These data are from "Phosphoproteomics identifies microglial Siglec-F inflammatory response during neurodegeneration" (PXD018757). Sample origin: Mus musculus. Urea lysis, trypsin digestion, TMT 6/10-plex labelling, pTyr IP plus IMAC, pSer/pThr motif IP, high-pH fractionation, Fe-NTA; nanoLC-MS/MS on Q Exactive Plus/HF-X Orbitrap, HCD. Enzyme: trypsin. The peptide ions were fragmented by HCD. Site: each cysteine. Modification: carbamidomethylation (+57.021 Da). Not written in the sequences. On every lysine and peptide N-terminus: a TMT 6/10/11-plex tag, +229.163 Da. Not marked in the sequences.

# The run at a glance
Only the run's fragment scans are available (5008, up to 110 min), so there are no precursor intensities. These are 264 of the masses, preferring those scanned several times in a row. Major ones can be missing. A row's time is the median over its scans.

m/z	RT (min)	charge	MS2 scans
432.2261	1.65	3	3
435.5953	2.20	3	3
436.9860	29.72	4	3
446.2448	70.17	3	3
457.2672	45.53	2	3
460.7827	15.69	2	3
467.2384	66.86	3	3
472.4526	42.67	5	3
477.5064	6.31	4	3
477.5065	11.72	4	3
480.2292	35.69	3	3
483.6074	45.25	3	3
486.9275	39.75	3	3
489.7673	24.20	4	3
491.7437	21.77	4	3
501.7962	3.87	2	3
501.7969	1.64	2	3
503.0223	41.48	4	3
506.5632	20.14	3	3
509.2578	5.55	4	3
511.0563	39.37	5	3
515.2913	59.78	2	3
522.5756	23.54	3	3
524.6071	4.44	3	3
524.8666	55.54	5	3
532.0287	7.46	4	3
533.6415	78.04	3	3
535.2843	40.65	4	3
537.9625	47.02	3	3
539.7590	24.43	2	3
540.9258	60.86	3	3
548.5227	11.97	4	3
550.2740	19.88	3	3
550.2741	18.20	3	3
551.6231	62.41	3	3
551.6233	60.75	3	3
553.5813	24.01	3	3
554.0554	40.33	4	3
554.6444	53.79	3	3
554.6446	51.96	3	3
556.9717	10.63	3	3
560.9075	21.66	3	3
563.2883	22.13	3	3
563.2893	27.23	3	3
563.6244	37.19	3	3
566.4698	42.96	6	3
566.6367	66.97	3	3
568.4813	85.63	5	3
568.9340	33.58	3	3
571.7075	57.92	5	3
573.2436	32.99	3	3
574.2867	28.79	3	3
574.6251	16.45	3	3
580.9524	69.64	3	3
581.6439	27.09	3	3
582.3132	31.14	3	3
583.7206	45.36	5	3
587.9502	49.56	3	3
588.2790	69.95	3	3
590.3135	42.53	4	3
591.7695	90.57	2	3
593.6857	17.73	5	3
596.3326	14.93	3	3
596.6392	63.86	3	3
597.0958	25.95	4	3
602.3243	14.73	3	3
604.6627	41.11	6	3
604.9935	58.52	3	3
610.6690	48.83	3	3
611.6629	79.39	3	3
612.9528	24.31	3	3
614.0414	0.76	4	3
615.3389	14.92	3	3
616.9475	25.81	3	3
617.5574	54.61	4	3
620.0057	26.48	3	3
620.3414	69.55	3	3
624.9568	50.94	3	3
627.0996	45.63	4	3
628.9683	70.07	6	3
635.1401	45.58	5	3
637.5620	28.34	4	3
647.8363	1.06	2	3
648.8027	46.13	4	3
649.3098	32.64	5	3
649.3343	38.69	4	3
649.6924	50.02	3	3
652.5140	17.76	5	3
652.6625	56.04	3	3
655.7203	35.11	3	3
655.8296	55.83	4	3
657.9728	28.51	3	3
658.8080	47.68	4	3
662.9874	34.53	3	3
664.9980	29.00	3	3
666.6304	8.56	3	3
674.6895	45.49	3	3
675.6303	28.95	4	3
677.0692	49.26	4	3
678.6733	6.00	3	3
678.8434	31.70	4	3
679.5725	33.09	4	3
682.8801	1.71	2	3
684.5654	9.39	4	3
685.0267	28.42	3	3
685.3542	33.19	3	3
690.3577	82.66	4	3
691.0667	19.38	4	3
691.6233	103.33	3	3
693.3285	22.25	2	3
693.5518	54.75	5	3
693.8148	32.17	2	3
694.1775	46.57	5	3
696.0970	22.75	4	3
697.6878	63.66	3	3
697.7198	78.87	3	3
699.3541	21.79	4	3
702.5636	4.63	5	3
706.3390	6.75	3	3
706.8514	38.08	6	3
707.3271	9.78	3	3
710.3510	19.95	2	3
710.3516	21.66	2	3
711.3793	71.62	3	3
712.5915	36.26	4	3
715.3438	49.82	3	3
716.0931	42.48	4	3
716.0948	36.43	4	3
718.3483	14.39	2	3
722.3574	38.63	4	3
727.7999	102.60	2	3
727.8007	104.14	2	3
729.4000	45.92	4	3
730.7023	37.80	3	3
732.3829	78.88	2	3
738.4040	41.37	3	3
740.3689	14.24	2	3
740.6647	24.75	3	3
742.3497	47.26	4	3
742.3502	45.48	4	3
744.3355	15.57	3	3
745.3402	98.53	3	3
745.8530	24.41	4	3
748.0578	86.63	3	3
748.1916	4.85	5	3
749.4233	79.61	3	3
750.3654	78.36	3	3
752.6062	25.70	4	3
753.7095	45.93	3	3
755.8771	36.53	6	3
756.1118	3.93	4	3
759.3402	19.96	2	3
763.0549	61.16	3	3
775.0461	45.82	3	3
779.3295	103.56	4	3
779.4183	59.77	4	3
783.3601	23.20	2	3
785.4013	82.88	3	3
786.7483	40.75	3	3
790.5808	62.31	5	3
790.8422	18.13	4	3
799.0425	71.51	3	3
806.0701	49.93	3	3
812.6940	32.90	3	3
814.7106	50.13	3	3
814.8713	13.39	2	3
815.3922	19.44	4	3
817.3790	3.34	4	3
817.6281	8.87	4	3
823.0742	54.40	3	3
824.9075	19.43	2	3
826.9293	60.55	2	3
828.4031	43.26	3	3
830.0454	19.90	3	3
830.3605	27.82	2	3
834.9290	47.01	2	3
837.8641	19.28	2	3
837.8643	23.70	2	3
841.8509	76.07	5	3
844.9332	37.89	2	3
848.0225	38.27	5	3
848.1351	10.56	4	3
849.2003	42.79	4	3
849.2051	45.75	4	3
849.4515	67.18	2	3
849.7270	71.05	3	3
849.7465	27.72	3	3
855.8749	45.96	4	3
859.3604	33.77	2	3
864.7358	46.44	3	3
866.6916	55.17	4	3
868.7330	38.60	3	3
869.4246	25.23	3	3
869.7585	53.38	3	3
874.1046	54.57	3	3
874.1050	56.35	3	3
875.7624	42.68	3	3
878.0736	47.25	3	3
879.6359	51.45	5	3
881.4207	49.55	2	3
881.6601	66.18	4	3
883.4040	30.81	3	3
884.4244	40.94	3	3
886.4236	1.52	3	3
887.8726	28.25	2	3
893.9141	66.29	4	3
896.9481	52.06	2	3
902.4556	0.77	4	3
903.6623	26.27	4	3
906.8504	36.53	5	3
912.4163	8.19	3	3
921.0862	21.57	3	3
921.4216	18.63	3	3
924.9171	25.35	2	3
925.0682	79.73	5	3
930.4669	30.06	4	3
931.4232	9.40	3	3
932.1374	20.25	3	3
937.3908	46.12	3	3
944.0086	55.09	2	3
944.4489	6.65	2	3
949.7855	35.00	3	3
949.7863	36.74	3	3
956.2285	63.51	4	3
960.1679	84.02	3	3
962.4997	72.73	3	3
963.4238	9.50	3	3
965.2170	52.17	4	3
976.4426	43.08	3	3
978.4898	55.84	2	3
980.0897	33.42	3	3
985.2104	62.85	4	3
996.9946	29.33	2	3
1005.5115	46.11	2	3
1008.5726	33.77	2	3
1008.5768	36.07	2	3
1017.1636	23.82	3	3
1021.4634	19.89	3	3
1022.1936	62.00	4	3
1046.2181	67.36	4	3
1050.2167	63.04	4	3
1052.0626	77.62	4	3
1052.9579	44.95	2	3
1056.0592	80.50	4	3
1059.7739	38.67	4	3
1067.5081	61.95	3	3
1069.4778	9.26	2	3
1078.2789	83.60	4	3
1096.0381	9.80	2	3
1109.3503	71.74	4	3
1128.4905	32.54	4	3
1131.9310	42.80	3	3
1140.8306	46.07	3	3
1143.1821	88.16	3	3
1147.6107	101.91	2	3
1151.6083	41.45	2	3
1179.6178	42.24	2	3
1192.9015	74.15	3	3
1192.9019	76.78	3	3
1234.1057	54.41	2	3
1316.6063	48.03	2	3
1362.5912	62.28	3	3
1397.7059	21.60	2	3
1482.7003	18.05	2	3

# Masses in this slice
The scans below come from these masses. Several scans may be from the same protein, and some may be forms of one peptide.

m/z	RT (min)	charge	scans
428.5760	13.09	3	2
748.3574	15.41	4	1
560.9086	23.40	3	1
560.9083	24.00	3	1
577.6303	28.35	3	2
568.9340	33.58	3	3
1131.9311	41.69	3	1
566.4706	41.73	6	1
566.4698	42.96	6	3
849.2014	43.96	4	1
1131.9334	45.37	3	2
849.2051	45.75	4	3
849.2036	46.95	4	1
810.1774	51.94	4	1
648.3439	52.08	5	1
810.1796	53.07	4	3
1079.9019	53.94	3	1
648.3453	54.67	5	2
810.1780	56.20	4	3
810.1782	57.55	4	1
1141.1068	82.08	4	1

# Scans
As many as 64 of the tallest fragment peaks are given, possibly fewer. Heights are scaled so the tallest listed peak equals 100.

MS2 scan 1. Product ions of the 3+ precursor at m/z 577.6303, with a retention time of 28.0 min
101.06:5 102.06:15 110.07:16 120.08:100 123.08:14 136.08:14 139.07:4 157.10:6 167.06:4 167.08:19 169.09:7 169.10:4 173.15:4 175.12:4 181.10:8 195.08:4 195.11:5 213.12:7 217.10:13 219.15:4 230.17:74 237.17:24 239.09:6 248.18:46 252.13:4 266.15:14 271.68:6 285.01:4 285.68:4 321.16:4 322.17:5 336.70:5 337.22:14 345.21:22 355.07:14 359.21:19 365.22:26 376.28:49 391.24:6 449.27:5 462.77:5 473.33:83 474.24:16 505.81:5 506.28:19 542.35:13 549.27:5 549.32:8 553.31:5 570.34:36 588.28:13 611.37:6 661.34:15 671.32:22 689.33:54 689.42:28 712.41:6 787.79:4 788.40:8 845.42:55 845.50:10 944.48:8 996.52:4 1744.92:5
Match: EDGGTVGVFS(ph)PK
Conf.: high, 99%
Peak labels:
| m/z | ion |
|---|---|
| 102.06 | Imm-E |
| 120.08 | Imm-F |
| 157.10 | VG internal |
| 230.17 | cleaved tag |
| 237.17 | y2^2+ |
| 271.68 | y3-98^2+ |
| 345.21 | y4-98^2+ |
| 359.21 | b1 |
| 376.28 | y1 |
| 473.33 | y2 |
| 474.24 | b2 |
| 542.35 | y3-98 |
| 588.28 | b4 |
| 661.34 | a5 |
| 671.32 | b5-18 |
| 689.33 | b5 |
| 689.42 | y4-98 |
| 788.40 | b6 |
| 845.42 | b7 |
| 845.50 | y6-98 |
| 944.48 | b8 |

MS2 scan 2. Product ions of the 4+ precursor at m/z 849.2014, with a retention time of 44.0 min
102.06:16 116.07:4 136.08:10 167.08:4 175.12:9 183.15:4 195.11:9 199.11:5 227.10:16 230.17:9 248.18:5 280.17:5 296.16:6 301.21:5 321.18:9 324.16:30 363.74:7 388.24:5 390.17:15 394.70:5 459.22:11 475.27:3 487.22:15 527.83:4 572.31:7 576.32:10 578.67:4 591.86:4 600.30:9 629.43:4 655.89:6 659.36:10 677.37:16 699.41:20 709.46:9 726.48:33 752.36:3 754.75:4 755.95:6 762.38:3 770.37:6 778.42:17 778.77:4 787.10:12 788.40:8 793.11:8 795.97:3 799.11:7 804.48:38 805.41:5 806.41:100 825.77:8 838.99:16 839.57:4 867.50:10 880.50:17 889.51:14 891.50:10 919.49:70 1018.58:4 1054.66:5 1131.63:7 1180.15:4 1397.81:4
Match: ASSTTELPPEYLTS(ph)PLSQQSQLPPKR
Conf.: high, 98%
Peak labels:
| m/z | ion |
|---|---|
| 102.06 | Imm-E |
| 136.08 | Imm-Y |
| 175.12 | y1 |
| 195.11 | PP internal |
| 199.11 | PE-28 internal |
| 227.10 | PE internal |
| 230.17 | cleaved tag |
| 301.21 | b1 |
| 324.16 | PPE internal |
| 363.74 | y4^2+ |
| 388.24 | b2 |
| 390.17 | PEY internal |
| 475.27 | b3 |
| 487.22 | PPEY internal |
| 527.83 | y7^2+ |
| 576.32 | b4 |
| 591.86 | y8^2+ |
| 600.30 | PPEYL internal |
| 629.43 | y3 |
| 655.89 | y9^2+ |
| 659.36 | b5-18 |
| 677.37 | b5 |
| 699.41 | y10^2+ |
| 709.46 | y4-17 |
| 726.48 | y4 |
| 755.95 | y11^2+ |
| 778.42 | a6 |
| 788.40 | b6-18 |
| 795.97 | y12-17^2+ |
| 804.48 | y12^2+ |
| 806.41 | b6 |
| 825.77 | y19^3+ |
| 838.99 | y13-98^2+ |
| 839.57 | y5 |
| 889.51 | y14-98^2+ |
| 891.50 | a7 |
| 919.49 | b7 |
| 1054.66 | y7 |
| 1397.81 | y10 |

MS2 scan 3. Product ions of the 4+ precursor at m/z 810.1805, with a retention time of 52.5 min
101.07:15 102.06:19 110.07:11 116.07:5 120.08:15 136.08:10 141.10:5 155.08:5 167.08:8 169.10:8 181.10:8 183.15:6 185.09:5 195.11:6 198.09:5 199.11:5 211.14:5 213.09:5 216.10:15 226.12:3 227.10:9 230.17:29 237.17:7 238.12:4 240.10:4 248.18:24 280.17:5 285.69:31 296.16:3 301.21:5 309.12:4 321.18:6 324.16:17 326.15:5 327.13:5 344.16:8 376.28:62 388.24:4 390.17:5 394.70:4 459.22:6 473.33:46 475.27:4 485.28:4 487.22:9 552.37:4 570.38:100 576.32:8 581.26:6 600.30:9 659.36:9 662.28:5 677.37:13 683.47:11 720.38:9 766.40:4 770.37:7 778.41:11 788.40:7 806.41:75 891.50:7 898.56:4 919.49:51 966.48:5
Compared with scan 2, the neutral mass is about 156.08 Da lighter. Recurring here: scan 2's b1, b2, b3, b4, b5, b6 and b7. Moved by the same mass, divided by the ion's charge: scan 2's y4^2+ to 285.69 (y3^2+ here), y7 to 898.56 (y6 here).
Match: ASSTTELPPEYLTS(ph)PLSQQSQLPPK
Conf.: low, 55%
Other candidates: ASSTTELPPEYLTSPLS(ph)QQSQLPPK, very low, 15%; ASSTTELPPEY(ph)LTSPLSQQSQLPPK, very low, 15%; ASSTTELPPEYLT(ph)SPLSQQSQLPPK, very low, 10%
The doubt is over which residue is modified.
Peak labels (best match):
| m/z | ion |
|---|---|
| 101.07 | Imm-Q |
| 102.06 | Imm-E |
| 136.08 | Imm-Y |
| 183.15 | LP-28 internal |
| 195.11 | PP internal |
| 198.09 | SQ-18 internal |
| 199.11 | PE-28 internal |
| 211.14 | LP internal |
| 216.10 | SQ internal |
| 227.10 | PE internal |
| 230.17 | cleaved tag |
| 237.17 | y2^2+ |
| 285.69 | y3^2+ |
| 301.21 | b1 |
| 324.16 | PPE internal |
| 326.15 | SQQ-18 internal |
| 344.16 | SQQ internal |
| 376.28 | y1 |
| 388.24 | b2 |
| 390.17 | PEY internal |
| 473.33 | y2 |
| 475.27 | b3 |
| 487.22 | PPEY internal |
| 552.37 | y3-18 |
| 570.38 | y3 |
| 576.32 | b4 |
| 600.30 | PPEYL internal |
| 659.36 | b5-18 |
| 677.37 | b5 |
| 683.47 | y4 |
| 778.41 | a6 |
| 788.40 | b6-18 |
| 806.41 | b6 |
| 891.50 | a7 |
| 898.56 | y6 |
| 919.49 | b7 |

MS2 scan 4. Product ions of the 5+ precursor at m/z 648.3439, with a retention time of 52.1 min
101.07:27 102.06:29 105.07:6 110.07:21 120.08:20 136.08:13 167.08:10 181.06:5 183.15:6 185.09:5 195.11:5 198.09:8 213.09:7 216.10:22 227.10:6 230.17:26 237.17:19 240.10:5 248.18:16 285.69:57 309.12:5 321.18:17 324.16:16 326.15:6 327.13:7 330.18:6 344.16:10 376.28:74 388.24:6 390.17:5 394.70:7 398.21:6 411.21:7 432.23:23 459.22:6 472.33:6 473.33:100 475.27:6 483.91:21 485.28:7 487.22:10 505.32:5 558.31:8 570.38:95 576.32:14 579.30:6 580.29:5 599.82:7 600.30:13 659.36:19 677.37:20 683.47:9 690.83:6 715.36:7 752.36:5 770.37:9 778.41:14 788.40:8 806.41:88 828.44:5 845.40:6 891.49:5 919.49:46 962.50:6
Match: ASSTTELPPEYLTS(ph)PLSQQSQLPPK
Conf.: low, 40%
Other candidates: ASSTTELPPEYLTSPLSQQS(ph)QLPPK, very low, 25%; ASSTTELPPEYLTSPLS(ph)QQSQLPPK, very low, 10%; ASSTTELPPEYLT(ph)SPLSQQSQLPPK, very low, 10%; anything else, very low, 15%
The doubt is over which residue is modified.
Peak labels (best match):
| m/z | ion |
|---|---|
| 101.07 | Imm-Q |
| 102.06 | Imm-E |
| 136.08 | Imm-Y |
| 195.11 | PP internal |
| 198.09 | SQ-18 internal |
| 216.10 | SQ internal |
| 227.10 | PE internal |
| 230.17 | cleaved tag |
| 237.17 | y2^2+ |
| 285.69 | y3^2+ |
| 324.16 | PPE internal |
| 326.15 | SQQ-18 internal |
| 344.16 | SQQ internal |
| 376.28 | y1 |
| 388.24 | b2 |
| 390.17 | PEY internal |
| 473.33 | y2 |
| 475.27 | b3 |
| 487.22 | PPEY internal |
| 558.31 | b4-18 |
| 570.38 | y3 |
| 576.32 | b4 |
| 600.30 | PPEYL internal |
| 659.36 | b5-18 |
| 677.37 | b5 |
| 683.47 | y4 |
| 778.41 | a6 |
| 788.40 | b6-18 |
| 806.41 | b6 |
| 919.49 | b7 |

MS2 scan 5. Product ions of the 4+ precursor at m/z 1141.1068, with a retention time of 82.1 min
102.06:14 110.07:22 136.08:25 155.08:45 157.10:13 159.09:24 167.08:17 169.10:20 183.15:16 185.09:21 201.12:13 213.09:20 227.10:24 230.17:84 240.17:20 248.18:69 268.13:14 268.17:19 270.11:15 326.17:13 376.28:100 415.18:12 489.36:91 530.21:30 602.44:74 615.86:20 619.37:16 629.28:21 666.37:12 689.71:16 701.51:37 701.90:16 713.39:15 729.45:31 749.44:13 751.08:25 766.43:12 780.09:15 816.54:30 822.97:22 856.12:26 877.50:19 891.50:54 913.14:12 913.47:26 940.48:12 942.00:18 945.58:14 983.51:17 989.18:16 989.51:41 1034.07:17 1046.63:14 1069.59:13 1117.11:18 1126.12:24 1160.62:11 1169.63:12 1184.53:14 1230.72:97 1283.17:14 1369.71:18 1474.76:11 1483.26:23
Match: unidentified

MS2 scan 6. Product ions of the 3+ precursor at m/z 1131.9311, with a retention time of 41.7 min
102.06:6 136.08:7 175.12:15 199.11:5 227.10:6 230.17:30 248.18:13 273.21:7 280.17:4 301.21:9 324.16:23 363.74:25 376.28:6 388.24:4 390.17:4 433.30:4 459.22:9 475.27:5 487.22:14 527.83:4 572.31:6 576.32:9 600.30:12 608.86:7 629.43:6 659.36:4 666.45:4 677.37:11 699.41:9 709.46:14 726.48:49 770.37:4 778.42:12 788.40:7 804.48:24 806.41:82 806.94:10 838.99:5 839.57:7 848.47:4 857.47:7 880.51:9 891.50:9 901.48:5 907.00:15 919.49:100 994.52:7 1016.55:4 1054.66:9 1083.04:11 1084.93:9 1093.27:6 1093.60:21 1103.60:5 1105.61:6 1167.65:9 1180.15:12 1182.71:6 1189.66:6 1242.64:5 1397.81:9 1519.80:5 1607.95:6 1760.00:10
The same neutral mass as scan 2, at another charge, but 2 min earlier. Recurring here: that scan's y4, y4^2+, y5, y7, y7^2+, y10, y10^2+ and y12^2+.
Match: ASSTTELPPEYLTS(ph)PLSQQSQLPPKR
Conf.: fairly high, 95%
Peak labels:
| m/z | ion |
|---|---|
| 102.06 | Imm-E |
| 136.08 | Imm-Y |
| 175.12 | y1 |
| 199.11 | PE-28 internal |
| 227.10 | PE internal |
| 230.17 | cleaved tag |
| 273.21 | a1 |
| 301.21 | b1 |
| 324.16 | PPE internal |
| 363.74 | y4^2+ |
| 388.24 | b2 |
| 390.17 | PEY internal |
| 475.27 | b3 |
| 487.22 | PPEY internal |
| 527.83 | y7^2+ |
| 576.32 | b4 |
| 600.30 | PPEYL internal |
| 629.43 | y3 |
| 659.36 | b5-18 |
| 677.37 | b5 |
| 699.41 | y10^2+ |
| 709.46 | y4-17 |
| 726.48 | y4 |
| 778.42 | a6 |
| 788.40 | b6-18 |
| 804.48 | y12^2+ |
| 806.41 | b6 |
| 838.99 | y13-98^2+ |
| 839.57 | y5 |
| 891.50 | a7 |
| 901.48 | b7-18 |
| 919.49 | b7 |
| 1016.55 | b8 |
| 1054.66 | y7 |
| 1182.71 | y8 |
| 1242.64 | b10 |
| 1397.81 | y10 |
| 1607.95 | y12 |

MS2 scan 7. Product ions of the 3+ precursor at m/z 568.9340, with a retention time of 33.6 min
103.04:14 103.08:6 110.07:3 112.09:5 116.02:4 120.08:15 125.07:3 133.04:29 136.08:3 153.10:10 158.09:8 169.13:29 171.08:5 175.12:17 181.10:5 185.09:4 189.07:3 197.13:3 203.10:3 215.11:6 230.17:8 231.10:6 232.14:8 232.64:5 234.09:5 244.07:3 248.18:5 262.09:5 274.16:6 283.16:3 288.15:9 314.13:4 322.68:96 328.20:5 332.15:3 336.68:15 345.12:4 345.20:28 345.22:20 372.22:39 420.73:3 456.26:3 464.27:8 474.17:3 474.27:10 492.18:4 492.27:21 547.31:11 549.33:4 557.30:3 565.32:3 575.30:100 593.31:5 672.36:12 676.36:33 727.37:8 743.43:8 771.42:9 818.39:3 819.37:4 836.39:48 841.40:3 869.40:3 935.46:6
Match: DFT(ph)PVCTTELGR
Conf.: high, 99%
Peak labels:
| m/z | ion |
|---|---|
| 112.09 | Imm-R-17 |
| 120.08 | Imm-F |
| 133.04 | Imm-C(cam) |
| 158.09 | y1-17 |
| 169.13 | PV-28 internal |
| 175.12 | y1 |
| 185.09 | TT-18 internal |
| 197.13 | PV internal |
| 203.10 | TT internal |
| 215.11 | y2-17 |
| 230.17 | cleaved tag |
| 231.10 | TE internal |
| 232.14 | y2 |
| 234.09 | CT-28 internal |
| 244.07 | CT-18 internal |
| 262.09 | CT internal |
| 314.13 | TTE-18 internal |
| 328.20 | y3-17 |
| 332.15 | TTE internal |
| 345.20 | b1 |
| 345.22 | y3 |
| 456.26 | y4-18 |
| 464.27 | a2 |
| 474.27 | y4 |
| 492.18 | CTTE internal |
| 492.27 | b2 |
| 672.36 | b4-98 |
| 676.36 | y6 |
| 771.42 | b5-98 |
| 818.39 | y7-18 |
| 819.37 | y7-17 |
| 836.39 | y7 |
| 869.40 | b5 |
| 935.46 | y8 |

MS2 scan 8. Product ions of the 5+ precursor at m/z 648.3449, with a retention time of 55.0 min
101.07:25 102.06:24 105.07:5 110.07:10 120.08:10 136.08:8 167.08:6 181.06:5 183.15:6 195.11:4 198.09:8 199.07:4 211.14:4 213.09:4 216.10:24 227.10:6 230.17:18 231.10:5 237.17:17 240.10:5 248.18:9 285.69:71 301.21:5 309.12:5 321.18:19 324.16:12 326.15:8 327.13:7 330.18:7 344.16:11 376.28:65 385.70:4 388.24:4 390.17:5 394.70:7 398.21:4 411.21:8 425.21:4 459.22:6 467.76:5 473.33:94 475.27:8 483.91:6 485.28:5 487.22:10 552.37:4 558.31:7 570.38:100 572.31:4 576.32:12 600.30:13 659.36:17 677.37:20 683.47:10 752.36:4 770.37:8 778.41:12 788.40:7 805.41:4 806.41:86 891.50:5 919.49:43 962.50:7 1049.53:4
Match: ASSTTELPPEYLTSPLSQQS(ph)QLPPK
Conf.: very low, 35%
Other candidates: ASSTTELPPEYLTS(ph)PLSQQSQLPPK, very low, 30%; ASSTTELPPEY(ph)LTSPLSQQSQLPPK, very low, 10%; ASSTTELPPEYLTSPLS(ph)QQSQLPPK, very low, 10%; anything else, very low, 15%
The doubt is over which residue is modified.
Peak labels (best match):
| m/z | ion |
|---|---|
| 101.07 | Imm-Q |
| 102.06 | Imm-E |
| 136.08 | Imm-Y |
| 183.15 | LP-28 internal |
| 195.11 | PP internal |
| 198.09 | SQ-18 internal |
| 211.14 | LP internal |
| 213.09 | TE-18 internal |
| 216.10 | SQ internal |
| 227.10 | PE internal |
| 230.17 | cleaved tag |
| 231.10 | TE internal |
| 237.17 | y2^2+ |
| 285.69 | y3^2+ |
| 301.21 | b1 |
| 324.16 | PPE internal |
| 326.15 | SQQ-18 internal |
| 344.16 | SQQ internal |
| 376.28 | y1 |
| 388.24 | b2 |
| 390.17 | PEY internal |
| 473.33 | y2 |
| 475.27 | b3 |
| 487.22 | PPEY internal |
| 552.37 | y3-18 |
| 558.31 | b4-18 |
| 570.38 | y3 |
| 576.32 | b4 |
| 600.30 | PPEYL internal |
| 659.36 | b5-18 |
| 677.37 | b5 |
| 683.47 | y4 |
| 778.41 | a6 |
| 788.40 | b6-18 |
| 806.41 | b6 |
| 891.50 | a7 |
| 919.49 | b7 |

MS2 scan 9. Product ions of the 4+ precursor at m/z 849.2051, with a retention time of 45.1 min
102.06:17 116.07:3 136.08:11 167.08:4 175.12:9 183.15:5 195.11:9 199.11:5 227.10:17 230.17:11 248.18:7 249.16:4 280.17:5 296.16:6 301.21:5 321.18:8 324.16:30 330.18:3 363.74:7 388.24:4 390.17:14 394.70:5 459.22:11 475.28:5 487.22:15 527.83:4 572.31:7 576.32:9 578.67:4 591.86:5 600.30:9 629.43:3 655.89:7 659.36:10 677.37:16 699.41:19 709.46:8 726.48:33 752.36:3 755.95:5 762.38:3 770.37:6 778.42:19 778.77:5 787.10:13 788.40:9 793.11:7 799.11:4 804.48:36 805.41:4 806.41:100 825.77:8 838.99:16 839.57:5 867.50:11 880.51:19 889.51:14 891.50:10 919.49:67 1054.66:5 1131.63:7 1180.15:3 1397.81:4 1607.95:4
The same precursor as scan 2. Recurring here: scan 2's y7^2+, y8^2+, y9^2+, y10, y10^2+, y11^2+, y12^2+ and y19^3+.
Match: ASSTTELPPEYLTS(ph)PLSQQSQLPPKR
Conf.: high, 98%
Peak labels:
| m/z | ion |
|---|---|
| 102.06 | Imm-E |
| 136.08 | Imm-Y |
| 175.12 | y1 |
| 195.11 | PP internal |
| 199.11 | PE-28 internal |
| 227.10 | PE internal |
| 230.17 | cleaved tag |
| 301.21 | b1 |
| 324.16 | PPE internal |
| 363.74 | y4^2+ |
| 388.24 | b2 |
| 390.17 | PEY internal |
| 475.28 | b3 |
| 487.22 | PPEY internal |
| 527.83 | y7^2+ |
| 576.32 | b4 |
| 591.86 | y8^2+ |
| 600.30 | PPEYL internal |
| 629.43 | y3 |
| 655.89 | y9^2+ |
| 659.36 | b5-18 |
| 677.37 | b5 |
| 699.41 | y10^2+ |
| 709.46 | y4-17 |
| 726.48 | y4 |
| 755.95 | y11^2+ |
| 778.42 | a6 |
| 788.40 | b6-18 |
| 804.48 | y12^2+ |
| 806.41 | b6 |
| 825.77 | y19^3+ |
| 838.99 | y13-98^2+ |
| 839.57 | y5 |
| 889.51 | y14-98^2+ |
| 891.50 | a7 |
| 919.49 | b7 |
| 1054.66 | y7 |
| 1397.81 | y10 |
| 1607.95 | y12 |

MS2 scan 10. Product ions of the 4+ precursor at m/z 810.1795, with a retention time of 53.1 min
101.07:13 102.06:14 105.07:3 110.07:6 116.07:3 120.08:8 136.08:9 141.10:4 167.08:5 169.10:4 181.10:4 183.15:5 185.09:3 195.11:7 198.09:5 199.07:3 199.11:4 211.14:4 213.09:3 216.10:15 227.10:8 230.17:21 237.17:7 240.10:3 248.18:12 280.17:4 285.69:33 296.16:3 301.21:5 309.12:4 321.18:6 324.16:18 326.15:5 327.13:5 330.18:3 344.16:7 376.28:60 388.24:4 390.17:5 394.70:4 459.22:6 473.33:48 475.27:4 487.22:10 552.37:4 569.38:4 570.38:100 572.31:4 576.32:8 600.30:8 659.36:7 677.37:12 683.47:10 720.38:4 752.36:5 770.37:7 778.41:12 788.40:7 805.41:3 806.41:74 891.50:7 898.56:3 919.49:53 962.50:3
Compared with scan 6, this peptide measures about 156.08 Da lighter. Recurring here: scan 6's b1, b2, b3, b4, b5, b6 and b7. Moved by the same mass: scan 6's y7 to 898.56 (y6 here).
Match: ASSTTELPPEYLTS(ph)PLSQQSQLPPK
Conf.: low, 60%
Other candidates: ASSTTELPPEYLTSPLS(ph)QQSQLPPK, very low, 15%; ASSTTELPPEYLT(ph)SPLSQQSQLPPK, very low, 10%; ASSTTELPPEY(ph)LTSPLSQQSQLPPK, very low, 10%
The doubt is over which residue is modified.
Peak labels (best match):
| m/z | ion |
|---|---|
| 101.07 | Imm-Q |
| 102.06 | Imm-E |
| 136.08 | Imm-Y |
| 183.15 | LP-28 internal |
| 195.11 | PP internal |
| 198.09 | SQ-18 internal |
| 199.11 | PE-28 internal |
| 211.14 | LP internal |
| 216.10 | SQ internal |
| 227.10 | PE internal |
| 230.17 | cleaved tag |
| 237.17 | y2^2+ |
| 285.69 | y3^2+ |
| 301.21 | b1 |
| 324.16 | PPE internal |
| 326.15 | SQQ-18 internal |
| 344.16 | SQQ internal |
| 376.28 | y1 |
| 388.24 | b2 |
| 390.17 | PEY internal |
| 473.33 | y2 |
| 475.27 | b3 |
| 487.22 | PPEY internal |
| 552.37 | y3-18 |
| 570.38 | y3 |
| 576.32 | b4 |
| 600.30 | PPEYL internal |
| 659.36 | b5-18 |
| 677.37 | b5 |
| 683.47 | y4 |
| 778.41 | a6 |
| 788.40 | b6-18 |
| 806.41 | b6 |
| 891.50 | a7 |
| 898.56 | y6 |
| 919.49 | b7 |

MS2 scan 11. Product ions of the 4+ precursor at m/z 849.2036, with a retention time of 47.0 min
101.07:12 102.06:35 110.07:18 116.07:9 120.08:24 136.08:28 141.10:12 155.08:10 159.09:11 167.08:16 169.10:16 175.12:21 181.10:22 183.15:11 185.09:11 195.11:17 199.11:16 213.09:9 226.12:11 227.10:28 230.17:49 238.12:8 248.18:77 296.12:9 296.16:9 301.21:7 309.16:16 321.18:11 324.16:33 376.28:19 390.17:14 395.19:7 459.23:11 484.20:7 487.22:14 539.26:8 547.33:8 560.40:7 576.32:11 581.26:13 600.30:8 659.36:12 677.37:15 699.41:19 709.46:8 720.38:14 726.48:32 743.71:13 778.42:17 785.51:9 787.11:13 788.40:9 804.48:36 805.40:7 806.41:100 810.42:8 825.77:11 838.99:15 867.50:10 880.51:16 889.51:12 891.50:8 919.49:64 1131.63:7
Same precursor as scan 9, but 2 min later. The peaks in common include scan 9's b5, b6, b7, y1, y4, y10^2+, y12^2+ and y19^3+.
Match: ASSTTELPPEYLTS(ph)PLSQQSQLPPKR
Conf.: fairly high, 90%
Peak labels:
| m/z | ion |
|---|---|
| 101.07 | Imm-Q |
| 102.06 | Imm-E |
| 136.08 | Imm-Y |
| 175.12 | y1 |
| 230.17 | cleaved tag |
| 301.21 | b1 |
| 324.16 | PPE internal |
| 390.17 | PEY internal |
| 487.22 | PPEY internal |
| 576.32 | b4 |
| 600.30 | PPEYL internal |
| 659.36 | b5-18 |
| 677.37 | b5 |
| 699.41 | y10^2+ |
| 709.46 | y4-17 |
| 726.48 | y4 |
| 778.42 | a6 |
| 788.40 | b6-18 |
| 804.48 | y12^2+ |
| 806.41 | b6 |
| 825.77 | y19^3+ |
| 838.99 | y13-98^2+ |
| 889.51 | y14-98^2+ |
| 891.50 | a7 |
| 919.49 | b7 |

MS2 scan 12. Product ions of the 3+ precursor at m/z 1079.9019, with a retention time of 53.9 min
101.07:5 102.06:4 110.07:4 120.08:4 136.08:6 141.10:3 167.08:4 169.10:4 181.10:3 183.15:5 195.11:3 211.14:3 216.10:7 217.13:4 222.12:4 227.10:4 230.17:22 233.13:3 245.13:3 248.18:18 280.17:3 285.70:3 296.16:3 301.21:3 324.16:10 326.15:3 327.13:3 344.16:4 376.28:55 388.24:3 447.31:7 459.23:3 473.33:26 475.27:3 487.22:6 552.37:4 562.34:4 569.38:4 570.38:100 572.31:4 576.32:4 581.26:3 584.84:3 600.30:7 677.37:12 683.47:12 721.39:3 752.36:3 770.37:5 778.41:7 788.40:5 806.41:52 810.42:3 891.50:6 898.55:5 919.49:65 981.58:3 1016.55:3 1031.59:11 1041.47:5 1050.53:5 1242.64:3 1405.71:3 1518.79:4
Against scan 6, the neutral mass is about 156.09 Da lighter. The peaks in common include that scan's b2, b3, b4, b5, b6, b7, b8 and b10. Shifted by that mass, divided by the ion's charge: scan 6's y4 to 570.38 (y3 here), y4^2+ to 285.70 (y3^2+ here), y5 to 683.47 (y4 here), y7 to 898.55 (y6 here).
Match: ASSTTELPPEYLTS(ph)PLSQQSQLPPK
Conf.: low, 60%
Other candidates: ASSTTELPPEYLTSPLS(ph)QQSQLPPK, very low, 35%
The doubt is over which residue is modified.
Peak labels (best match):
| m/z | ion |
|---|---|
| 101.07 | Imm-Q |
| 102.06 | Imm-E |
| 136.08 | Imm-Y |
| 183.15 | LP-28 internal |
| 195.11 | PP internal |
| 211.14 | LP internal |
| 216.10 | SQ internal |
| 227.10 | PE internal |
| 230.17 | cleaved tag |
| 285.70 | y3^2+ |
| 301.21 | b1 |
| 324.16 | PPE internal |
| 326.15 | SQQ-18 internal |
| 344.16 | SQQ internal |
| 376.28 | y1 |
| 388.24 | b2 |
| 473.33 | y2 |
| 475.27 | b3 |
| 487.22 | PPEY internal |
| 552.37 | y3-18 |
| 570.38 | y3 |
| 576.32 | b4 |
| 600.30 | PPEYL internal |
| 677.37 | b5 |
| 683.47 | y4 |
| 778.41 | a6 |
| 788.40 | b6-18 |
| 806.41 | b6 |
| 891.50 | a7 |
| 898.55 | y6 |
| 919.49 | b7 |
| 1016.55 | b8 |
| 1242.64 | b10 |
| 1405.71 | b11 |
| 1518.79 | b12 |

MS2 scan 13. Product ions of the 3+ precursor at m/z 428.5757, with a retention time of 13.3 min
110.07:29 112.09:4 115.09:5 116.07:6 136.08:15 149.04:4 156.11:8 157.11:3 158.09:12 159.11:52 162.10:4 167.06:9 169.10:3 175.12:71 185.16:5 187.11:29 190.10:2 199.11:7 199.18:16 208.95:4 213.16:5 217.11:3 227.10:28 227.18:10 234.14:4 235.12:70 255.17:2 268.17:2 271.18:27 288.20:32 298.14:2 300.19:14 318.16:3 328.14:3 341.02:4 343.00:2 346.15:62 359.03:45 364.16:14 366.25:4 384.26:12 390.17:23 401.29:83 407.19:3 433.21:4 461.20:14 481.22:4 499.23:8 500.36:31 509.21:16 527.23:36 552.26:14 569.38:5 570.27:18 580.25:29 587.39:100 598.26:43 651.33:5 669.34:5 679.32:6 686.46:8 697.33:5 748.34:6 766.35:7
Match: TT(ph)SQRLLR
Conf.: very low, 35%
Other candidates: T(ph)TSQRLLR, very low, 35%; TTS(ph)QRLLR, very low, 20%
The doubt is over which residue is modified.
Peak labels (best match):
| m/z | ion |
|---|---|
| 112.09 | Imm-R-17 |
| 157.11 | y1-18 |
| 158.09 | y1-17 |
| 175.12 | y1 |
| 271.18 | y2-17 |
| 288.20 | y2 |
| 384.26 | y3-17 |
| 401.29 | y3 |
| 433.21 | b5-18^2+ |

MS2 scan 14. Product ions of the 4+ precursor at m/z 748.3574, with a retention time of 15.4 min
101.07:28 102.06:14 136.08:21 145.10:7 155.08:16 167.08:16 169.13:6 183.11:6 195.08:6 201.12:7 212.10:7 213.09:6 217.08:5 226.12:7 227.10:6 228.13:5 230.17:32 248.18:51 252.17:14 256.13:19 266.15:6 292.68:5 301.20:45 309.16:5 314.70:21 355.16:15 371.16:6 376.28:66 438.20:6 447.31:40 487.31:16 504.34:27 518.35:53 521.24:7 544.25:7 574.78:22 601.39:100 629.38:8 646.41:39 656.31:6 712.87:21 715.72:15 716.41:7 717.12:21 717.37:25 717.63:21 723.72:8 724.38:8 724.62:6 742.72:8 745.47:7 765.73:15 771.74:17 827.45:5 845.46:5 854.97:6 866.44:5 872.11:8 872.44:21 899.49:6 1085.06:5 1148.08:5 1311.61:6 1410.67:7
Match: unknown

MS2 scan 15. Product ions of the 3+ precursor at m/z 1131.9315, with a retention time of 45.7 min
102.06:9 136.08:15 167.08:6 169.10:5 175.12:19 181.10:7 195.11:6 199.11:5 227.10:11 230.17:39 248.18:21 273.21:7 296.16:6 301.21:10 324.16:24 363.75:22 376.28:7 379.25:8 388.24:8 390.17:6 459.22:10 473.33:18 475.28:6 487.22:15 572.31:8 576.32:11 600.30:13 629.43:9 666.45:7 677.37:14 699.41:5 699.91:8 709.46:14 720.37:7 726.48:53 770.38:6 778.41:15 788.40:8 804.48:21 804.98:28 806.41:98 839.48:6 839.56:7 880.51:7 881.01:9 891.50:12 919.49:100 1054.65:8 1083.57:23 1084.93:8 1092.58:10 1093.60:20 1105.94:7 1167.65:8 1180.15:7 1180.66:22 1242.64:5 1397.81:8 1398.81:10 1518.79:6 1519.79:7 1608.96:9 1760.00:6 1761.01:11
Same precursor as scan 6, but 4 min later. Shared peaks include that scan's y3, y4, y4^2+, y5, y7, y10, y10^2+ and y12^2+.
Match: ASSTTELPPEYLTS(ph)PLSQQSQLPPKR
Conf.: medium, 80%
Other candidates: ASSTTELPPEYLT(ph)SPLSQQSQLPPKR, very low, 15%
The doubt is over which residue is modified.
Peak labels (best match):
| m/z | ion |
|---|---|
| 102.06 | Imm-E |
| 136.08 | Imm-Y |
| 175.12 | y1 |
| 195.11 | PP internal |
| 199.11 | PE-28 internal |
| 227.10 | PE internal |
| 230.17 | cleaved tag |
| 273.21 | a1 |
| 301.21 | b1 |
| 324.16 | PPE internal |
| 363.75 | y4^2+ |
| 388.24 | b2 |
| 390.17 | PEY internal |
| 475.28 | b3 |
| 487.22 | PPEY internal |
| 576.32 | b4 |
| 600.30 | PPEYL internal |
| 629.43 | y3 |
| 677.37 | b5 |
| 699.41 | y10^2+ |
| 699.91 | y10^2+ isotope |
| 709.46 | y4-17 |
| 726.48 | y4 |
| 778.41 | a6 |
| 788.40 | b6-18 |
| 804.48 | y12^2+ |
| 804.98 | y12^2+ isotope |
| 806.41 | b6 |
| 839.56 | y5 |
| 891.50 | a7 |
| 919.49 | b7 |
| 1054.65 | y7 |
| 1242.64 | b10 |
| 1397.81 | y10 |
| 1398.81 | y10 isotope |
| 1518.79 | b12 |
| 1519.79 | b12 isotope |

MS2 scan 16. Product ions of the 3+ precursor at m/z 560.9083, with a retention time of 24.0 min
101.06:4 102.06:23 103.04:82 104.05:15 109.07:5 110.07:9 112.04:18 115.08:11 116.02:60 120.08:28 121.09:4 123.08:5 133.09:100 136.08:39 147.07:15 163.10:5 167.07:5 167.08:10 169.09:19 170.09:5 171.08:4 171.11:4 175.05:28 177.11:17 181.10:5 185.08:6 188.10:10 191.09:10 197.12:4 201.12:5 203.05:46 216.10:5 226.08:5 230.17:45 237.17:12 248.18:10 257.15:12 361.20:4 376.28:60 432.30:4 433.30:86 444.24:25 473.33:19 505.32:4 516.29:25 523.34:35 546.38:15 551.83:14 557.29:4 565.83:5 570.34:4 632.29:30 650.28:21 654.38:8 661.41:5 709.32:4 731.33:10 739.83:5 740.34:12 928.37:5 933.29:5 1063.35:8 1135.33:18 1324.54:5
Match: no reliable match

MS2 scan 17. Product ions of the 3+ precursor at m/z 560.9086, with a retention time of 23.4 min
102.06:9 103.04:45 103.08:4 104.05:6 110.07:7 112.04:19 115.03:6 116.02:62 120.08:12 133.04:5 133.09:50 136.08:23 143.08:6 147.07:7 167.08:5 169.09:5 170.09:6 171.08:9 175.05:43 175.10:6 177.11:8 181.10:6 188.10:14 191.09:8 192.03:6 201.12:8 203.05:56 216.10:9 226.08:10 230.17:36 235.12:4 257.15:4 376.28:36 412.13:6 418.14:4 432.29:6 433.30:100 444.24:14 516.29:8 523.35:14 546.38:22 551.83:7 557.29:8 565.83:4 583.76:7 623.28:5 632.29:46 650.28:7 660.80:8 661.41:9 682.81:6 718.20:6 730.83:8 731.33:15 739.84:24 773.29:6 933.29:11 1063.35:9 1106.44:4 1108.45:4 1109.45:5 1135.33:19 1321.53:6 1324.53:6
Match: no confident match

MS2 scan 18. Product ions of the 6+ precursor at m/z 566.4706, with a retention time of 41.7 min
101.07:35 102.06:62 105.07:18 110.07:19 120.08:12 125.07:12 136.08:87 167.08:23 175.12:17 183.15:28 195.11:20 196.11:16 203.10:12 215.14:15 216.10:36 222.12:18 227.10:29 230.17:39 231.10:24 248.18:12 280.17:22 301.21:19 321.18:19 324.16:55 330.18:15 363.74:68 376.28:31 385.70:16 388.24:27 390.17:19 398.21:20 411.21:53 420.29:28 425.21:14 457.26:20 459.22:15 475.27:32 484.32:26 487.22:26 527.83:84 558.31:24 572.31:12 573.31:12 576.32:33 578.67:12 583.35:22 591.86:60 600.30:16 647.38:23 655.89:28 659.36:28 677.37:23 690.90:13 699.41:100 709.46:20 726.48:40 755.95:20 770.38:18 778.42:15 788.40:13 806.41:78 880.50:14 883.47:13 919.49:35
The same neutral mass as scan 2, in a different charge state, but 2 min earlier. Recurring here: scan 2's y1, y4, y4^2+, y7^2+, y8^2+, y9^2+, y10^2+ and y11^2+.
Match: ASSTTELPPEYLTS(ph)PLSQQSQLPPKR
Conf.: low, 60%
Other candidates: ASSTTELPPEYLT(ph)SPLSQQSQLPPKR, very low, 20%; ASSTTELPPEY(ph)LTSPLSQQSQLPPKR, very low, 15%
The doubt is over which residue is modified.
Peak labels (best match):
| m/z | ion |
|---|---|
| 101.07 | Imm-Q |
| 102.06 | Imm-E |
| 136.08 | Imm-Y |
| 175.12 | y1 |
| 195.11 | PP internal |
| 203.10 | TT internal |
| 215.14 | LT internal |
| 216.10 | SQ internal |
| 227.10 | PE internal |
| 230.17 | cleaved tag |
| 231.10 | TE internal |
| 301.21 | b1 |
| 324.16 | PPE internal |
| 363.74 | y4^2+ |
| 388.24 | b2 |
| 390.17 | PEY internal |
| 420.29 | y5^2+ |
| 457.26 | b3-18 |
| 475.27 | b3 |
| 484.32 | y6^2+ |
| 487.22 | PPEY internal |
| 527.83 | y7^2+ |
| 558.31 | b4-18 |
| 576.32 | b4 |
| 583.35 | y8-17^2+ |
| 591.86 | y8^2+ |
| 600.30 | PPEYL internal |
| 647.38 | y9-17^2+ |
| 655.89 | y9^2+ |
| 659.36 | b5-18 |
| 677.37 | b5 |
| 690.90 | y10-17^2+ |
| 699.41 | y10^2+ |
| 709.46 | y4-17 |
| 726.48 | y4 |
| 755.95 | y11^2+ |
| 778.42 | a6 |
| 788.40 | b6-18 |
| 806.41 | b6 |
| 919.49 | b7 |

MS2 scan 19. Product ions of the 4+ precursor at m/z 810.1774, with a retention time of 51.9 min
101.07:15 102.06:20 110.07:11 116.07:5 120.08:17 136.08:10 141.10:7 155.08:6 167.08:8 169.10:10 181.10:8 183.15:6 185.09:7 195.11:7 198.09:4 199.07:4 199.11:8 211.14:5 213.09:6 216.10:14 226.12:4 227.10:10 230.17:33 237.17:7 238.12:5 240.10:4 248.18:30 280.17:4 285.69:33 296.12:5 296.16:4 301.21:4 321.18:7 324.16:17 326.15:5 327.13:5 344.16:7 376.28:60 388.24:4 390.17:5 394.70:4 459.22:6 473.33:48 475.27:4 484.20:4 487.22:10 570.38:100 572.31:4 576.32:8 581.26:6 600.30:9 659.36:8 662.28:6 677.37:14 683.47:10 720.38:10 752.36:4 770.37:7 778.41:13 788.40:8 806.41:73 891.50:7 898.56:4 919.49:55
Compared with scan 6, the neutral mass is about 156.09 Da lighter. Shared peaks include that scan's b1, b2, b3, b4, b5, b6 and b7. Moved by the same mass, divided by the ion's charge: that scan's y3 to 473.33 (y2 here), y4 to 570.38 (y3 here), y4^2+ to 285.69 (y3^2+ here), y5 to 683.47 (y4 here), y7 to 898.56 (y6 here).
Match: ASSTTELPPEYLTS(ph)PLSQQSQLPPK
Conf.: low, 55%
Other candidates: ASSTTELPPEY(ph)LTSPLSQQSQLPPK, very low, 15%; ASSTTELPPEYLTSPLS(ph)QQSQLPPK, very low, 15%; ASSTTELPPEYLT(ph)SPLSQQSQLPPK, very low, 10%
The doubt is over which residue is modified.
Peak labels (best match):
| m/z | ion |
|---|---|
| 101.07 | Imm-Q |
| 102.06 | Imm-E |
| 136.08 | Imm-Y |
| 183.15 | LP-28 internal |
| 195.11 | PP internal |
| 198.09 | SQ-18 internal |
| 199.11 | PE-28 internal |
| 211.14 | LP internal |
| 216.10 | SQ internal |
| 227.10 | PE internal |
| 230.17 | cleaved tag |
| 237.17 | y2^2+ |
| 285.69 | y3^2+ |
| 301.21 | b1 |
| 324.16 | PPE internal |
| 326.15 | SQQ-18 internal |
| 344.16 | SQQ internal |
| 376.28 | y1 |
| 388.24 | b2 |
| 390.17 | PEY internal |
| 473.33 | y2 |
| 475.27 | b3 |
| 487.22 | PPEY internal |
| 570.38 | y3 |
| 576.32 | b4 |
| 600.30 | PPEYL internal |
| 659.36 | b5-18 |
| 677.37 | b5 |
| 683.47 | y4 |
| 778.41 | a6 |
| 788.40 | b6-18 |
| 806.41 | b6 |
| 891.50 | a7 |
| 898.56 | y6 |
| 919.49 | b7 |

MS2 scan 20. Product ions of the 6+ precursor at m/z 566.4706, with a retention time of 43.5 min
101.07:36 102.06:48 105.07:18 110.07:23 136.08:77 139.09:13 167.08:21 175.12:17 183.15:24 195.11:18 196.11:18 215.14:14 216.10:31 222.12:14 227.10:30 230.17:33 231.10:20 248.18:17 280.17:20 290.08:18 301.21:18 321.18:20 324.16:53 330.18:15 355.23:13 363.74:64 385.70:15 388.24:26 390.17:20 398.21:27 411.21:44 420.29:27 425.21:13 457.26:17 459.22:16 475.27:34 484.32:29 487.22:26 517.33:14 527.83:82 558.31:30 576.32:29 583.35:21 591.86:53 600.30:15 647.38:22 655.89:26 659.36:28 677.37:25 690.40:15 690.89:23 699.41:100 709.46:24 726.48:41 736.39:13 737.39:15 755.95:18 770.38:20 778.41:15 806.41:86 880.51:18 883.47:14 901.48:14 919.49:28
Same neutral mass as scan 2, in a different charge state and at about the same time. The peaks in common include that scan's y1, y4, y4^2+, y7^2+, y8^2+, y9^2+, y10^2+ and y11^2+.
Match: ASSTTELPPEYLTS(ph)PLSQQSQLPPKR
Conf.: low, 60%
Other candidates: ASSTTELPPEYLT(ph)SPLSQQSQLPPKR, very low, 20%; ASSTTELPPEY(ph)LTSPLSQQSQLPPKR, very low, 15%
The doubt is over which residue is modified.
Peak labels (best match):
| m/z | ion |
|---|---|
| 101.07 | Imm-Q |
| 102.06 | Imm-E |
| 136.08 | Imm-Y |
| 175.12 | y1 |
| 195.11 | PP internal |
| 215.14 | LT internal |
| 216.10 | SQ internal |
| 227.10 | PE internal |
| 230.17 | cleaved tag |
| 231.10 | TE internal |
| 301.21 | b1 |
| 324.16 | PPE internal |
| 355.23 | y4-17^2+ |
| 363.74 | y4^2+ |
| 388.24 | b2 |
| 390.17 | PEY internal |
| 420.29 | y5^2+ |
| 457.26 | b3-18 |
| 475.27 | b3 |
| 484.32 | y6^2+ |
| 487.22 | PPEY internal |
| 527.83 | y7^2+ |
| 558.31 | b4-18 |
| 576.32 | b4 |
| 583.35 | y8-17^2+ |
| 591.86 | y8^2+ |
| 600.30 | PPEYL internal |
| 647.38 | y9-17^2+ |
| 655.89 | y9^2+ |
| 659.36 | b5-18 |
| 677.37 | b5 |
| 690.40 | y10-18^2+ |
| 690.89 | y10-17^2+ |
| 699.41 | y10^2+ |
| 709.46 | y4-17 |
| 726.48 | y4 |
| 755.95 | y11^2+ |
| 778.41 | a6 |
| 806.41 | b6 |
| 901.48 | b7-18 |
| 919.49 | b7 |

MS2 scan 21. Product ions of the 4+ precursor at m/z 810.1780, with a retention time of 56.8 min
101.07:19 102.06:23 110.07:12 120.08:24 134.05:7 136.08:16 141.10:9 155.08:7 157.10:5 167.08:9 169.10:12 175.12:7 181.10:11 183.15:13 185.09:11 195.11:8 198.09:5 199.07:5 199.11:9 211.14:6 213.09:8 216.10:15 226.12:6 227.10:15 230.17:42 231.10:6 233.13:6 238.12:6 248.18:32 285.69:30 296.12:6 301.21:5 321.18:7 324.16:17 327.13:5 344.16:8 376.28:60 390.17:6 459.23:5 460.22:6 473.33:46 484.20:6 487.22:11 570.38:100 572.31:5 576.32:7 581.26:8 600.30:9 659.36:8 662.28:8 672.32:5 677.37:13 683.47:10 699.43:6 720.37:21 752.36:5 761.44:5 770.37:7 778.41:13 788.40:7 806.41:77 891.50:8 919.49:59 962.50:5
Match: ASSTTELPPEYLTS(ph)PLSQQSQLPPK
Conf.: very low, 35%
Other candidates: ASSTTELPPEYLTSPLSQQS(ph)QLPPK, very low, 25%; ASSTTELPPEY(ph)LTSPLSQQSQLPPK, very low, 15%; ASSTTELPPEYLTSPLS(ph)QQSQLPPK, very low, 10%; anything else, very low, 15%
The doubt is over which residue is modified.
Peak labels (best match):
| m/z | ion |
|---|---|
| 101.07 | Imm-Q |
| 102.06 | Imm-E |
| 136.08 | Imm-Y |
| 183.15 | LP-28 internal |
| 195.11 | PP internal |
| 198.09 | SQ-18 internal |
| 199.11 | PE-28 internal |
| 211.14 | LP internal |
| 213.09 | TE-18 internal |
| 216.10 | SQ internal |
| 227.10 | PE internal |
| 230.17 | cleaved tag |
| 231.10 | TE internal |
| 285.69 | y3^2+ |
| 301.21 | b1 |
| 324.16 | PPE internal |
| 344.16 | SQQ internal |
| 376.28 | y1 |
| 390.17 | PEY internal |
| 473.33 | y2 |
| 487.22 | PPEY internal |
| 570.38 | y3 |
| 576.32 | b4 |
| 600.30 | PPEYL internal |
| 659.36 | b5-18 |
| 677.37 | b5 |
| 683.47 | y4 |
| 778.41 | a6 |
| 788.40 | b6-18 |
| 806.41 | b6 |
| 891.50 | a7 |
| 919.49 | b7 |

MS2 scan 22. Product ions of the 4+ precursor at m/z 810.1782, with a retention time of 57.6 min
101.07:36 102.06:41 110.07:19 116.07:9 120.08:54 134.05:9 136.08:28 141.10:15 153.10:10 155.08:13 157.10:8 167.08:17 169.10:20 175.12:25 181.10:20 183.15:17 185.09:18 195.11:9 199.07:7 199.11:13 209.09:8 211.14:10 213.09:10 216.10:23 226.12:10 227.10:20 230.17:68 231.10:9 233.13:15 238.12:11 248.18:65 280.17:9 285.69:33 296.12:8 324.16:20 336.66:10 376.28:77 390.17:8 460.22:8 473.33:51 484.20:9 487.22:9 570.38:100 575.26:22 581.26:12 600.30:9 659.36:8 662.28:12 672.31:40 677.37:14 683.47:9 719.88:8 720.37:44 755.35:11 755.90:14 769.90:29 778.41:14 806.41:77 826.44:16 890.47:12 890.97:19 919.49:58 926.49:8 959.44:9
Match: ASSTTELPPEY(ph)LTSPLSQQSQLPPK
Conf.: low, 50%
Other candidates: ASSTTELPPEYLTS(ph)PLSQQSQLPPK, very low, 20%; ASSTTELPPEYLTSPLSQQS(ph)QLPPK, very low, 15%; anything else, very low, 15%
The doubt is over which residue is modified.
Peak labels (best match):
| m/z | ion |
|---|---|
| 101.07 | Imm-Q |
| 102.06 | Imm-E |
| 136.08 | Imm-Y |
| 230.17 | cleaved tag |
| 285.69 | y3^2+ |
| 324.16 | PPE internal |
| 376.28 | y1 |
| 473.33 | y2 |
| 570.38 | y3 |
| 659.36 | b5-18 |
| 677.37 | b5 |
| 683.47 | y4 |
| 778.41 | a6 |
| 806.41 | b6 |
| 919.49 | b7 |

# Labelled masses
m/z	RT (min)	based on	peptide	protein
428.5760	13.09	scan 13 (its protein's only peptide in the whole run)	TT(ph)SQRLLR (site uncertain)	Togaram2 (rests on one peptide)
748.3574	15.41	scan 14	unknown	-
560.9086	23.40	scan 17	unknown	-
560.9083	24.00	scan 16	unknown	-
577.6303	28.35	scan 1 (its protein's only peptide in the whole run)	EDGGTVGVFS(ph)PK	Kif1c (rests on one peptide)
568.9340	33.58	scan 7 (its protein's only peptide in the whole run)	DFT(ph)PVCTTELGR	Prdx6 (rests on one peptide)
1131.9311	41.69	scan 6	ASSTTELPPEYLTS(ph)PLSQQSQLPPKR	Hgs
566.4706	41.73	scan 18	ASSTTELPPEYLTS(ph)PLSQQSQLPPKR (site uncertain)	Hgs
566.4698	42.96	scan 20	ASSTTELPPEYLTS(ph)PLSQQSQLPPKR (site uncertain)	Hgs
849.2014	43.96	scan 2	ASSTTELPPEYLTS(ph)PLSQQSQLPPKR	Hgs
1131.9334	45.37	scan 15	ASSTTELPPEYLTS(ph)PLSQQSQLPPKR (site uncertain)	Hgs
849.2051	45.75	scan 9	ASSTTELPPEYLTS(ph)PLSQQSQLPPKR	Hgs
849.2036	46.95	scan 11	ASSTTELPPEYLTS(ph)PLSQQSQLPPKR	Hgs
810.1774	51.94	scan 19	ASSTTELPPEYLTS(ph)PLSQQSQLPPK (site uncertain)	Hgs
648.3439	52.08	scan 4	ASSTTELPPEYLTS(ph)PLSQQSQLPPK (only a guess)	Hgs, if the peptide is right
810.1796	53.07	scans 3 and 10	ASSTTELPPEYLTS(ph)PLSQQSQLPPK (site uncertain)	Hgs
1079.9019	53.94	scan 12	ASSTTELPPEYLTS(ph)PLSQQSQLPPK (site uncertain)	Hgs
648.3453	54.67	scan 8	ASSTTELPPEYLTSPLSQQS(ph)QLPPK (site uncertain)	Hgs
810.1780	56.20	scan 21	ASSTTELPPEYLTS(ph)PLSQQSQLPPK (only a guess)	Hgs, if the peptide is right
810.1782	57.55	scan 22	ASSTTELPPEY(ph)LTSPLSQQSQLPPK (only a guess)	Hgs, if the peptide is right
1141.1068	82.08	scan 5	unknown	-

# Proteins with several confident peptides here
- Scans 2, 3, 6, 8, 9, 10, 11, 12, 15, 18, 19 and 20: 2 peptides of Hepatocyte growth factor-regulated tyrosine kinase substrate (Hgs, Q99LI8). These scans cover residues 227-252 of its 775 residues. Scans 4, 21 and 22 may belong here too.